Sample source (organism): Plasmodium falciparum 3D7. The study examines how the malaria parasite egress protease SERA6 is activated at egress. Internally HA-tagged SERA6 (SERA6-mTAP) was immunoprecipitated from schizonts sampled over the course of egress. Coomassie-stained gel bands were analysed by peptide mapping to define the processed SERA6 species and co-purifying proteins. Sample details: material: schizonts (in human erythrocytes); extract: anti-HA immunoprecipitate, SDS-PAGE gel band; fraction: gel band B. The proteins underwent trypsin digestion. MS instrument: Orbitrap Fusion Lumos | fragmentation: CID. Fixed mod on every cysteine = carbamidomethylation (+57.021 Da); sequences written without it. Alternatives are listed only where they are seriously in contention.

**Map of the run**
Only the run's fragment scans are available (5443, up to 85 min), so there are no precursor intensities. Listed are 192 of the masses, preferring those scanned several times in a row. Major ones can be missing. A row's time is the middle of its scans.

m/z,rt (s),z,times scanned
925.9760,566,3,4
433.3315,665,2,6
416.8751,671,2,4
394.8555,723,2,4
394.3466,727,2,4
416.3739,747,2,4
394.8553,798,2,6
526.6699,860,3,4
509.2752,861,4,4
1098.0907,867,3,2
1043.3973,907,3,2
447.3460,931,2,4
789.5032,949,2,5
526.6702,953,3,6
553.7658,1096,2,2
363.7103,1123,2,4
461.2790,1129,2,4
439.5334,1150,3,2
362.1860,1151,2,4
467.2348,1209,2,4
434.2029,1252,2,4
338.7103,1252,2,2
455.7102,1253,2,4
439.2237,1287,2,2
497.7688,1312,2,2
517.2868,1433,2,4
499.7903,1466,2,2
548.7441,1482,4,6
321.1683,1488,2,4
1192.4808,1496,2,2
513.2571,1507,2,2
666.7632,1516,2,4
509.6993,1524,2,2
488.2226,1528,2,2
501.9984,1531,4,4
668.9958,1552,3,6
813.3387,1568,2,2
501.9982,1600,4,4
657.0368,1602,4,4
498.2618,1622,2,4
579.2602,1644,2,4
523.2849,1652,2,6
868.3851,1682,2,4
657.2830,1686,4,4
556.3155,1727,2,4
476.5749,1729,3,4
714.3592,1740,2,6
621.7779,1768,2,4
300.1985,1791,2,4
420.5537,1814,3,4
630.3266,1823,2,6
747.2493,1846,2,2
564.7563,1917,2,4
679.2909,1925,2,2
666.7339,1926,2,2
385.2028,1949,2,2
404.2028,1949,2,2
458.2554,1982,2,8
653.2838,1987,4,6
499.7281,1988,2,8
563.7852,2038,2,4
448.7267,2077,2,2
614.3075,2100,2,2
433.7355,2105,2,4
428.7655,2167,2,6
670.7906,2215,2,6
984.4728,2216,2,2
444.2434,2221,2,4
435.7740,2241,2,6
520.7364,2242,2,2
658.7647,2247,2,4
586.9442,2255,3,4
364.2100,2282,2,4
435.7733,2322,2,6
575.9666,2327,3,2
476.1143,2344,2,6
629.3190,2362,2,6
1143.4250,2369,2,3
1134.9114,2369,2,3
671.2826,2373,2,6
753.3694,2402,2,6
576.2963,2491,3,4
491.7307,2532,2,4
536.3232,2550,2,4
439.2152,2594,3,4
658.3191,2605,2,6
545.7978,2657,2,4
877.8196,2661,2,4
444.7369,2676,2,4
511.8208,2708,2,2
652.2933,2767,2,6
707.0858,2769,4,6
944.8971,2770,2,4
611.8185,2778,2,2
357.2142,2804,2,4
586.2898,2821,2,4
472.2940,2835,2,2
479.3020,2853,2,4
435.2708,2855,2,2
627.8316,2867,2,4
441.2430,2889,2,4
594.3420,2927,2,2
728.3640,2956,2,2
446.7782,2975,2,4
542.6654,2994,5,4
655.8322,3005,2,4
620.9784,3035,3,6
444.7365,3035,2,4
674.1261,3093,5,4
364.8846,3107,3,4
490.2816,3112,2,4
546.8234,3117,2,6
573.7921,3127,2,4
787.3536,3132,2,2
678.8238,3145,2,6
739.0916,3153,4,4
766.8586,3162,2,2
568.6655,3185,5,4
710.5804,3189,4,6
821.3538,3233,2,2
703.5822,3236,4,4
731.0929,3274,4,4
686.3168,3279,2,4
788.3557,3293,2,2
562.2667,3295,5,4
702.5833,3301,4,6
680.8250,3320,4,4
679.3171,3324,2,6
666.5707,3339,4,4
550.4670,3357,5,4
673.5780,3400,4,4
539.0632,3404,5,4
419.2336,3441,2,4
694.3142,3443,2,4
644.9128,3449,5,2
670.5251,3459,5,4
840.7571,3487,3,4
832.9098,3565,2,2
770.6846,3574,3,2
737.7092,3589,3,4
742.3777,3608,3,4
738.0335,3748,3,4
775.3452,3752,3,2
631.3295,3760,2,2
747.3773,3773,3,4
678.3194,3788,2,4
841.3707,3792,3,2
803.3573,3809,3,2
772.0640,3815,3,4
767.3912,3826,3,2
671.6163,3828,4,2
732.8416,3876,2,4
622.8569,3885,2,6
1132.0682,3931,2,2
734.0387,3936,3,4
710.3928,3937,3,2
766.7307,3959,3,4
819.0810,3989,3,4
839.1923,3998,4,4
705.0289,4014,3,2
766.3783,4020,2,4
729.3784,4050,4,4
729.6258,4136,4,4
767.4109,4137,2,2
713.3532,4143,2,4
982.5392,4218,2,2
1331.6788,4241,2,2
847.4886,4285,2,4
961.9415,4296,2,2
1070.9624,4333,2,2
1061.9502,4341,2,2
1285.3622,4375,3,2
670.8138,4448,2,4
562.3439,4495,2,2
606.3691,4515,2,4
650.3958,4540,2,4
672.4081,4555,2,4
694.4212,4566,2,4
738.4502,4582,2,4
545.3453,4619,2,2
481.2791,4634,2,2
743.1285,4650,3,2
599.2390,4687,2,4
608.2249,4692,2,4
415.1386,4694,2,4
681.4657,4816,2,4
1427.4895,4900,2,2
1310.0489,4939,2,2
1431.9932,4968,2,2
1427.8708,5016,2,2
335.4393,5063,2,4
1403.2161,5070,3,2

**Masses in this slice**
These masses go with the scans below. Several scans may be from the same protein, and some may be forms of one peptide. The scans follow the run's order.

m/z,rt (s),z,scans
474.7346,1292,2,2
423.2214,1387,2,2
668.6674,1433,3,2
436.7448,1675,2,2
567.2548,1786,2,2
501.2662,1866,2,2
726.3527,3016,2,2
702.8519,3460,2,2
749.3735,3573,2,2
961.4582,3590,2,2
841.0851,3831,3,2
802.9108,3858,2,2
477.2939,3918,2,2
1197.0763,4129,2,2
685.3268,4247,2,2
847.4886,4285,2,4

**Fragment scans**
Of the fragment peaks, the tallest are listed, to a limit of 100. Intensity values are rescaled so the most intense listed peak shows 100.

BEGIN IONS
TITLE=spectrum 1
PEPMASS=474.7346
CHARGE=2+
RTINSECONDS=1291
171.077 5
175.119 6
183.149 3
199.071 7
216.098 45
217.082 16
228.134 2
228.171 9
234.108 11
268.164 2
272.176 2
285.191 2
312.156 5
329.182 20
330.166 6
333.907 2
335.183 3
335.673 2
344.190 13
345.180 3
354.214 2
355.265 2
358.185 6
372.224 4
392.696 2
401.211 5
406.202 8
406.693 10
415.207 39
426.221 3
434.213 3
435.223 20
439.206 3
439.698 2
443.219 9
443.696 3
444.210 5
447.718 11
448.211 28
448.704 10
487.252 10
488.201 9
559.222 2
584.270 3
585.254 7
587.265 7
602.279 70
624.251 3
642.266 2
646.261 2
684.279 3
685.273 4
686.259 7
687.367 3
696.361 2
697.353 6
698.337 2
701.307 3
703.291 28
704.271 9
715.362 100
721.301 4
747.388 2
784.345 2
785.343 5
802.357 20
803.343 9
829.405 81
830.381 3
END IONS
Explained peaks:
234.108 y2 +NT
721.301 y7
228.171 b2 +KV
285.191 b3 +G
372.224 b4 +S
487.252 b5 +D
602.279 b6 +D
715.362 b7 +L
358.185 b7 2+
829.405 b8 +N
415.207 b8 2+
216.098 y2-H2O
217.082 y2-NH3
329.182 y3-H2O
330.166 y3-NH3
444.210 y4-H2O
646.261 y6-H2O
703.291 y7-H2O
704.271 y7-NH3
802.357 y8-H2O
803.343 y8-NH3
268.164 b3-NH3
354.214 b4-H2O
584.270 b6-H2O
585.254 b6-NH3
697.353 b7-H2O
698.337 b7-NH3
406.202 b8-H2O 2+
406.693 b8-NH3 2+
687.367 a7
228.134 int(LN)
Candidates, best first:
#1 KVGSDDLNT (almost certain)
From: Serine-repeat antigen protein 6 (SERA6, Q9TY96)

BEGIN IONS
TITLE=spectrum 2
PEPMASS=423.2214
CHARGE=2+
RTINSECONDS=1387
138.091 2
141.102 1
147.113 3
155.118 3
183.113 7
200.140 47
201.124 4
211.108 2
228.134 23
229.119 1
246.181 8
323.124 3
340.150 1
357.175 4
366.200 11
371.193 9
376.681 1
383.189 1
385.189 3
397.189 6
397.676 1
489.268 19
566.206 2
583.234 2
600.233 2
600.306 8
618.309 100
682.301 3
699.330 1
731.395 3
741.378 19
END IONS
Explained peaks:
147.113 y1 +K
246.181 y2 +V
489.268 y4 +NE
618.309 y5 +E
731.395 y6 +L
366.200 y6 2+
228.134 b2 +NL
357.175 b3 +E
699.330 b6 +NEV
211.108 b2-NH3
340.150 b3-NH3
583.234 b5-NH3
682.301 b6-NH3
200.140 a2
201.124 int(EV-CO)
229.119 int(EV)
Candidates, best first:
#1 NLENEVK (almost certain)
From: Serine-repeat antigen protein 6 (SERA6, Q9TY96)

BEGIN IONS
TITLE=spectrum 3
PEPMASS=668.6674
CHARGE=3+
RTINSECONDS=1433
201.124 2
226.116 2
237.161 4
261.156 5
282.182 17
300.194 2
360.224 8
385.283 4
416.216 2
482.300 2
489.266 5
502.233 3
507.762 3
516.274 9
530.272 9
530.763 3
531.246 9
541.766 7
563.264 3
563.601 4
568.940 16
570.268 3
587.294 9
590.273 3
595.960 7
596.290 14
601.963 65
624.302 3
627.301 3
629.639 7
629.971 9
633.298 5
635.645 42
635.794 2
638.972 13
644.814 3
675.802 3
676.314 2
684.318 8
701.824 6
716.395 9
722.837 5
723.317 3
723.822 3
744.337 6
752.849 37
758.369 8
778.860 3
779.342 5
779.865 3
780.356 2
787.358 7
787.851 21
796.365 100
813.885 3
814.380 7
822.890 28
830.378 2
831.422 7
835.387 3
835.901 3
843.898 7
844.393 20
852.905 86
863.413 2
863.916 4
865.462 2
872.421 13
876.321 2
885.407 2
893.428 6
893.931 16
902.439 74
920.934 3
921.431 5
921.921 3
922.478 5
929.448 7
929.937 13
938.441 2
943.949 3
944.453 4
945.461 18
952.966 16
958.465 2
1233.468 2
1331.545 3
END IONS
Explained peaks: -
Candidates, best first: unassigned

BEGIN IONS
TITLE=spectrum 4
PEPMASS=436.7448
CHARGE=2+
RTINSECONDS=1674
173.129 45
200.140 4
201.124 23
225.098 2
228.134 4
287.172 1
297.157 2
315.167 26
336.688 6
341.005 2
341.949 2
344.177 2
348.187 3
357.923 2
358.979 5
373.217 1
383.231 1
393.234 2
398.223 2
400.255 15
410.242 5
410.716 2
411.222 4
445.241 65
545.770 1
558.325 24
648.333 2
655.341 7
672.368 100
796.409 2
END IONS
Explained peaks:
348.187 y3 +SNK
445.241 y4 +P
558.325 y5 +L
672.368 y6 +N
336.688 y6 2+
393.234 y7 2+ +L
201.124 b2 +SL
315.167 b3 +N
655.341 y6-NH3
297.157 b3-H2O
410.242 b4-H2O
411.222 b4-NH3
173.129 a2
287.172 a3
200.140 int(LN-CO)
228.134 int(LN)
Candidates, best first:
#1 SLNLPSNK (almost certain)
From: Serine-repeat antigen protein 6 (SERA6, Q9TY96)

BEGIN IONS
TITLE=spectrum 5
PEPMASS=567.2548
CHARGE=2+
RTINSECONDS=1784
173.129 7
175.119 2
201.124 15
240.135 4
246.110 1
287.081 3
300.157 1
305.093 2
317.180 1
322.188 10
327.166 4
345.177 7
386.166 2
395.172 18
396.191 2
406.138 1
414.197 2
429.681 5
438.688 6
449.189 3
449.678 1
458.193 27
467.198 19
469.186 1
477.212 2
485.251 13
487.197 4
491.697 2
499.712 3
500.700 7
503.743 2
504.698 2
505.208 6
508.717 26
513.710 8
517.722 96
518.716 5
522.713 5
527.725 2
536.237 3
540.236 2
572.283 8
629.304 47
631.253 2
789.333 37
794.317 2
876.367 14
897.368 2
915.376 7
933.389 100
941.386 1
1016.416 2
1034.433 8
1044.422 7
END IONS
Explained peaks:
175.119 y1 +R
322.188 y2 +F
485.251 y3 +Y
572.283 y4 +S
629.304 y5 +G
789.333 y6 +C
395.172 y6 2+
876.367 y7 +S
438.688 y7 2+
933.389 y8 +G
467.198 y8 2+
1034.433 y9 +T
517.722 y9 2+
201.124 b2 +VT
345.177 b4 +GS
505.208 b5 +C
386.166 y6-H2O 2+
429.681 y7-H2O 2+
915.376 y8-H2O
458.193 y8-H2O 2+
508.717 y9-H2O 2+
240.135 b3-H2O
327.166 b4-H2O
487.197 b5-H2O
631.253 b7-H2O
794.317 b8-H2O
941.386 b9-H2O
173.129 a2
317.180 a4
477.212 a5
246.110 int(TGS)
287.081 int(GSC-H2O)
305.093 int(GSC)
406.138 int(TGSC)
Candidates, best first:
#1 VTGSCGSYFR (almost certain)
From: Serine-repeat antigen protein 6 (SERA6, Q9TY96)

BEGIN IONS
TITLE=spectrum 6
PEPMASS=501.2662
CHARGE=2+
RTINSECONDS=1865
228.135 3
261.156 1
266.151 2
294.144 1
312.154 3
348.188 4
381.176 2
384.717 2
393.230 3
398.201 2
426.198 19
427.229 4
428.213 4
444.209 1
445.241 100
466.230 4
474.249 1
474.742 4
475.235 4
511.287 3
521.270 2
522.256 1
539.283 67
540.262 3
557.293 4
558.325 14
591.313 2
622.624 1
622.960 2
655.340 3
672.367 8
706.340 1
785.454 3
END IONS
Compared with scan 4, the neutral mass is about 129.04 Da heavier. The peaks in common include scan 4's y3, y4, y5, y6 and y7 2+. Shifted by that mass: that scan's b3 to 444.209 (b4 here).
Explained peaks:
261.156 y2 +NK
348.188 y3 +S
445.241 y4 +P
558.325 y5 +L
672.367 y6 +N
785.454 y7 +L
393.230 y7 2+
444.209 b4
557.293 b5 +L
427.229 y4-H2O
428.213 y4-NH3
655.340 y6-NH3
384.717 y7-NH3 2+
312.154 b3-H2O
426.198 b4-H2O
539.283 b5-H2O
540.262 b5-NH3
228.135 int(LN)
Candidates, best first:
#1 ESLNLPSNK (almost certain)
From: Serine-repeat antigen protein 6 (SERA6, Q9TY96)

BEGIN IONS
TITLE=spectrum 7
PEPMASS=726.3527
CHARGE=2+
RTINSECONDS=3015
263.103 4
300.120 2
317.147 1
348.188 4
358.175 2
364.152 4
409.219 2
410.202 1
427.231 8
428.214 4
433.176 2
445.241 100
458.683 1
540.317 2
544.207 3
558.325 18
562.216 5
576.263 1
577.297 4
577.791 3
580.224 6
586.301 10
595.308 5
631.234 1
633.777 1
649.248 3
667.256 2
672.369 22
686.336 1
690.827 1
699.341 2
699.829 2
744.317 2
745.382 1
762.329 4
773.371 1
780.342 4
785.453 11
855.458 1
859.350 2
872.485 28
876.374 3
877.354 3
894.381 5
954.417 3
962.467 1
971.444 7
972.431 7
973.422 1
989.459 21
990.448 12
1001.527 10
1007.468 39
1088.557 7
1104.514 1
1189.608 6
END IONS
Against scan 6, this peptide measures about 450.17 Da heavier. Recurring here: scan 6's y3, y4, y5, y6 and y7. Moved by the same mass: scan 6's b4 to 894.381 (b8 here), b5 to 1007.468 (b9 here).
Explained peaks:
348.188 y3 +SNK
445.241 y4 +P
558.325 y5 +L
672.369 y6 +N
785.453 y7 +L
872.485 y8 +S
1001.527 y9 +E
1088.557 y10 +S
1189.608 y11 +T
595.308 y11 2+
263.103 b2 +FD
364.152 b3 +T
580.224 b5 +SE
667.256 b6 +S
780.342 b7 +L
894.381 b8 +N
1007.468 b9 +L
1104.514 b10 +P
427.231 y4-H2O
428.214 y4-NH3
540.317 y5-H2O
855.458 y8-NH3
586.301 y11-H2O 2+
433.176 b4-H2O
562.216 b5-H2O
649.248 b6-H2O
762.329 b7-H2O
876.374 b8-H2O
877.354 b8-NH3
989.459 b9-H2O
990.448 b9-NH3
Candidates, best first:
#1 FDTSESLNLPSNK (almost certain)
From: Serine-repeat antigen protein 6 (SERA6, Q9TY96)

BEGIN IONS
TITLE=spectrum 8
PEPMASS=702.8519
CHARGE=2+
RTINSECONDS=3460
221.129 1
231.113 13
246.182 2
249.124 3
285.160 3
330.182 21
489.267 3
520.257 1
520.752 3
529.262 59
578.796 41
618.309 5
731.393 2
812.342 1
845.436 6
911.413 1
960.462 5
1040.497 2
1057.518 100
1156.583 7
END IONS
Against scan 2, this peptide measures about 559.26 Da heavier. The peaks in common include scan 2's y2, y4, y5 and y6.
Explained peaks:
246.182 y2 +VK
489.267 y4 +NE
618.309 y5 +E
731.393 y6 +L
845.436 y7 +N
960.462 y8 +D
1057.518 y9 +P
529.262 y9 2+
1156.583 y10 +V
578.796 y10 2+
249.124 b2 +FT
1040.497 y9-NH3
520.257 y9-H2O 2+
520.752 y9-NH3 2+
231.113 b2-H2O
330.182 b3-H2O
221.129 a2
Candidates, best first:
#1 FTVPDNLENEVK (almost certain)
From: Serine-repeat antigen protein 6 (SERA6, Q9TY96)

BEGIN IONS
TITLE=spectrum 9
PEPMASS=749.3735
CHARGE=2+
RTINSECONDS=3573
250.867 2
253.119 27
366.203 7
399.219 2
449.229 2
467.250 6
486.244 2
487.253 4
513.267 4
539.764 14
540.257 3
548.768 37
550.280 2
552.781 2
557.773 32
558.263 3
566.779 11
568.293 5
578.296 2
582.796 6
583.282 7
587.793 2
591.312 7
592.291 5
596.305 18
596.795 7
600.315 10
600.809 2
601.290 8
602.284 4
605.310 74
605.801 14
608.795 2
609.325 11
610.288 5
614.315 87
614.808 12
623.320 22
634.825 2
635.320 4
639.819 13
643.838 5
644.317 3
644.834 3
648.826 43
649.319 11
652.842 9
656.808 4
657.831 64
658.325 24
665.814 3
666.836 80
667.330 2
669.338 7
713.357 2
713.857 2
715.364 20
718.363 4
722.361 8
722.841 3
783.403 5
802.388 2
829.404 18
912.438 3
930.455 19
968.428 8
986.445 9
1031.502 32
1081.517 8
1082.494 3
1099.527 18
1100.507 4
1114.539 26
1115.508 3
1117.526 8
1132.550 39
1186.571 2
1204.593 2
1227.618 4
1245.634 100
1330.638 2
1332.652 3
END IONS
Compared with scan 1, the neutral mass is about 549.28 Da heavier. Shared peaks include scan 1's b5, b6, b7 and b8.
Explained peaks:
253.119 y2 +SF
366.203 y3 +I
467.250 y4 +T
568.293 y5 +T
487.253 b5
602.284 b6 +D
715.364 b7 +L
829.404 b8 +N
930.455 b9 +T
1031.502 b10 +T
1132.550 b11 +T
566.779 b11 2+
1245.634 b12 +I
623.320 b12 2+
666.836 b13 2+ +S
912.438 b9-H2O
1114.539 b11-H2O
557.773 b11-H2O 2+
558.263 b11-NH3 2+
1227.618 b12-H2O
614.315 b12-H2O 2+
614.808 b12-NH3 2+
657.831 b13-H2O 2+
658.325 b13-NH3 2+
Candidates, best first:
#1 KVGSDDLNTTTISF (almost certain)
From: Serine-repeat antigen protein 6 (SERA6, Q9TY96)

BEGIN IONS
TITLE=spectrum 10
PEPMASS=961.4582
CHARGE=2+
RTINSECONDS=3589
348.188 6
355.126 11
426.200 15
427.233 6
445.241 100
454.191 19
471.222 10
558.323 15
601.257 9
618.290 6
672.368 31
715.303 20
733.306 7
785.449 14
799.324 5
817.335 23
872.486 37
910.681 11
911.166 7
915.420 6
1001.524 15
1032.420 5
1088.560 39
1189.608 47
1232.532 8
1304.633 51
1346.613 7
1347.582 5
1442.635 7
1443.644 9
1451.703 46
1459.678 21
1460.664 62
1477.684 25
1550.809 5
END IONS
Compared with scan 7, this peptide measures about 470.21 Da heavier. The peaks in common include that scan's y4, y5, y6, y7, y8, y9, y10 and y11. Shifted by that mass: scan 7's b9 to 1477.684 (b13 here).
Explained peaks:
348.188 y3 +SNK
445.241 y4 +P
558.323 y5 +L
672.368 y6 +N
785.449 y7 +L
872.486 y8 +S
1001.524 y9 +E
1088.560 y10 +S
1189.608 y11 +T
1304.633 y12 +D
1451.703 y13 +F
471.222 b4
618.290 b5 +F
1477.684 b13
427.233 y4-H2O
355.126 b3-NH3
454.191 b4-NH3
601.257 b5-NH3
715.303 b6-H2O
817.335 b7-NH3
1032.420 b9-H2O
1347.582 b12-NH3
1459.678 b13-H2O
1460.664 b13-NH3
Candidates, best first:
#1 QENVFDTSESLNLPSNK (almost certain)
From: Serine-repeat antigen protein 6 (SERA6, Q9TY96)

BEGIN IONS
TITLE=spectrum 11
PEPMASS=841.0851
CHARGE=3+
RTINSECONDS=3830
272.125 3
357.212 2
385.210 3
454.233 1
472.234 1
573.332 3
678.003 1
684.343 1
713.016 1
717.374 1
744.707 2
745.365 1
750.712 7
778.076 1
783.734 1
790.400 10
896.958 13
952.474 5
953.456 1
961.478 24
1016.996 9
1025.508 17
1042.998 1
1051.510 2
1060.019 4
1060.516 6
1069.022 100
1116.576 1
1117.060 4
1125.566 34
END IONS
Explained peaks:
573.332 y5
790.400 y14 2+
896.958 y16 2+ +NV
961.478 y17 2+ +E
1025.508 y18 2+ +Q
1069.022 y19 2+ +S
1125.566 y20 2+ +I
750.712 y20 3+
783.734 y21 3+ +V
272.125 b3 +N(+0.98)GV
385.210 b4 +I
472.234 b5 +S
952.474 y17-H2O 2+
1016.996 y18-NH3 2+
1060.019 y19-H2O 2+
1060.516 y19-NH3 2+
1117.060 y20-NH3 2+
454.233 b5-H2O
357.212 a4
Candidates, best first:
#1 N(+0.98)GVISQENVFDTSESLNLPSNKK (highly likely)
From: Serine-repeat antigen protein 6 (SERA6, Q9TY96)

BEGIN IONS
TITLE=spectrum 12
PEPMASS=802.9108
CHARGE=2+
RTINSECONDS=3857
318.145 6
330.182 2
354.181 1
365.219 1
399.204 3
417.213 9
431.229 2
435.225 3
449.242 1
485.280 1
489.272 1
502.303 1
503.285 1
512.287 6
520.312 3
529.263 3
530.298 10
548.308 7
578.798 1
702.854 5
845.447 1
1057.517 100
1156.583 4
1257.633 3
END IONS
Against scan 8, the neutral mass is about 200.12 Da heavier. The peaks in common include that scan's y4, y7, y9, y9 2+, y10 and y10 2+. Moved by the same mass: that scan's b2 to 449.242 (b4 here).
Explained peaks:
489.272 y4
845.447 y7 +NLE
1057.517 y9 +PD
529.263 y9 2+
1156.583 y10 +V
578.798 y10 2+
1257.633 y11 +T
702.854 y12 2+ +F
449.242 b4
548.308 b5 +V
330.182 b3-H2O
431.229 b4-H2O
530.298 b5-H2O
520.312 a5
435.225 int(SFTV)
Candidates, best first:
#1 ISFTVPDNLENEVK (highly likely)
From: Serine-repeat antigen protein 6 (SERA6, Q9TY96)

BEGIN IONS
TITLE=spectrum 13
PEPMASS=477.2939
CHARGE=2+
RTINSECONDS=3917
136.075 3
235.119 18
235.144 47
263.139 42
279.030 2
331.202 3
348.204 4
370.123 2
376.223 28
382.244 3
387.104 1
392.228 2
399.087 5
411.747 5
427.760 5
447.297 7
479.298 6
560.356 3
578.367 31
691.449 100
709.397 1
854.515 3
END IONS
Explained peaks:
382.244 y3 +HIL
479.298 y4 +P
578.367 y5 +V
691.449 y6 +L
854.515 y7 +Y
427.760 y7 2+
263.139 b2 +VY
376.223 b3 +L
709.397 b6 +VPH
411.747 b7 2+ +I
235.144 a2
235.119 int(PH)
348.204 int(PHI)
136.075 imm. Y
Candidates, best first:
#1 VYLVPHIL (almost certain)
From: Serine-repeat antigen protein 6 (SERA6, Q9TY96)

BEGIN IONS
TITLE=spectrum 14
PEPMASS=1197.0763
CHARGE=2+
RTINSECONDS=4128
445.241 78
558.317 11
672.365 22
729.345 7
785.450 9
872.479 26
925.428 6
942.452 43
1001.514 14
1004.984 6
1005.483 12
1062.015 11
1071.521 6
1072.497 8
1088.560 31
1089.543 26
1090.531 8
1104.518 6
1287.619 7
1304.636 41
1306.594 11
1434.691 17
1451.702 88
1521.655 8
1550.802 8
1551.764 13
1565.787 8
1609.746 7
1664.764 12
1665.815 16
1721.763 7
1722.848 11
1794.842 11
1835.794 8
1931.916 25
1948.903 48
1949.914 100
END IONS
Compared with scan 10, the neutral mass is about 471.24 Da heavier. The peaks in common include scan 10's y5, y6, y7, y8, y9, y10, y12 and y13. Moved by the same mass: scan 10's b4 to 942.452 (b9 here), b13 to 1948.903 (b18 here).
Explained peaks:
445.241 y4
558.317 y5 +L
672.365 y6 +N
785.450 y7 +L
872.479 y8 +S
1001.514 y9 +E
1088.560 y10 +S
1304.636 y12 +DT
1451.702 y13 +F
1004.984 y18 2+
729.345 b7
942.452 b9 +NV
1521.655 b14
1721.763 b16 +SL
1835.794 b17 +N
1948.903 b18 +L
1287.619 y12-NH3
1434.691 y13-NH3
925.428 b9-NH3
1071.521 b10-H2O
1072.497 b10-NH3
1931.916 b18-NH3
1005.483 y18 2+ iso1
1949.914 b18 iso1
Candidates, best first:
#1 N(+0.98)GVISQENVFDTSESLNLPSNK (more likely than not)
#2 NGVISQEN(+0.98)VFDTSESLNLPSNK (less likely)
#3 NGVISQ(+0.98)ENVFDTSESLNLPSNK (less likely)
These differ only in where the modification sits.
From: Serine-repeat antigen protein 6 (SERA6, Q9TY96)

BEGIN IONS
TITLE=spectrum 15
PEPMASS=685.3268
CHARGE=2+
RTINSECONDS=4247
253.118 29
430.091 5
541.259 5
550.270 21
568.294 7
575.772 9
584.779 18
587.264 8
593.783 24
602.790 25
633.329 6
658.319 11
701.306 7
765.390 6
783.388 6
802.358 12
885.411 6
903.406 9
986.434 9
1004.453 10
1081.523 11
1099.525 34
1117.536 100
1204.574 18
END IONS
Against scan 9, this peptide measures about 128.09 Da lighter. Recurring here: scan 9's y2 and y5. Shifted by that mass: scan 9's b7 to 587.264 (b6 here), b8 to 701.306 (b7 here), b9 to 802.358 (b8 here), b10 to 903.406 (b9 here), b11 to 1004.453 (b10 here).
Explained peaks:
253.118 y2 +SF
568.294 y5 +TTI
783.388 y7 +NT
587.264 b6
701.306 b7 +N
802.358 b8 +T
903.406 b9 +T
1004.453 b10 +T
1117.536 b11 +I
1204.574 b12 +S
986.434 b10-H2O
1099.525 b11-H2O
Candidates, best first:
#1 VGSDDLNTTTISF (almost certain)
From: Serine-repeat antigen protein 6 (SERA6, Q9TY96)

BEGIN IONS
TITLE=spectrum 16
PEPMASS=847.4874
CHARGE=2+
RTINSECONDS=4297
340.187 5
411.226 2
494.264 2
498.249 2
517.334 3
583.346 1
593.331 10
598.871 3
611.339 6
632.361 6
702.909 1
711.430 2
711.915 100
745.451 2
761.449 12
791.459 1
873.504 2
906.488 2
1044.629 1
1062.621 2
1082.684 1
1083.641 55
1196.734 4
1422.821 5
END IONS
Explained peaks:
517.334 y5
632.361 y6 +N(+0.98)
745.451 y7 +I
873.504 y8 +Q
1083.641 y10 +PI
1196.734 y11 +I
598.871 y11 2+
1422.821 y13 +PE
711.915 y13 2+
761.449 y14 2+ +V
611.339 b6
1062.621 b10
702.909 y13-H2O 2+
593.331 b6-H2O
583.346 a6
340.187 int(PEI)
Candidates, best first:
#1 ATVPEIPIQIN(+0.98)SGLLK (almost certain)
From: Serine-repeat antigen protein 6 (SERA6, Q9TY96)

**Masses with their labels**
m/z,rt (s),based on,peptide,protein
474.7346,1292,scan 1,KVGSDDLNT,SERA6
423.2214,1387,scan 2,NLENEVK,SERA6
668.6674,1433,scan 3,unassigned,-
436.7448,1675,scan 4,SLNLPSNK,SERA6
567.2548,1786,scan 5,VTGSCGSYFR,SERA6
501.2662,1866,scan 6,ESLNLPSNK,SERA6
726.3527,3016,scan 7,FDTSESLNLPSNK,SERA6
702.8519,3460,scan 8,FTVPDNLENEVK,SERA6
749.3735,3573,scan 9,KVGSDDLNTTTISF,SERA6
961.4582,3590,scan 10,QENVFDTSESLNLPSNK,SERA6
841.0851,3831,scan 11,N(+0.98)GVISQENVFDTSESLNLPSNKK,SERA6
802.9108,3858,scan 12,ISFTVPDNLENEVK,SERA6
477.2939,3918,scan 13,VYLVPHIL,SERA6
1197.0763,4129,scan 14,N(+0.98)GVISQENVFDTSESLNLPSNK (site uncertain),SERA6
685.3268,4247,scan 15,VGSDDLNTTTISF,SERA6
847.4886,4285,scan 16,ATVPEIPIQIN(+0.98)SGLLK,SERA6

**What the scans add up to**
- Scans 1, 2, 4, 5, 6, 7, 8, 9, 10, 11, 12, 13, 14, 15 and 16: 15 peptides of Serine-repeat antigen protein 6 (SERA6, Q9TY96). These scans cover residues 45-91, 164-179 and 186-203 of its 1031 residues.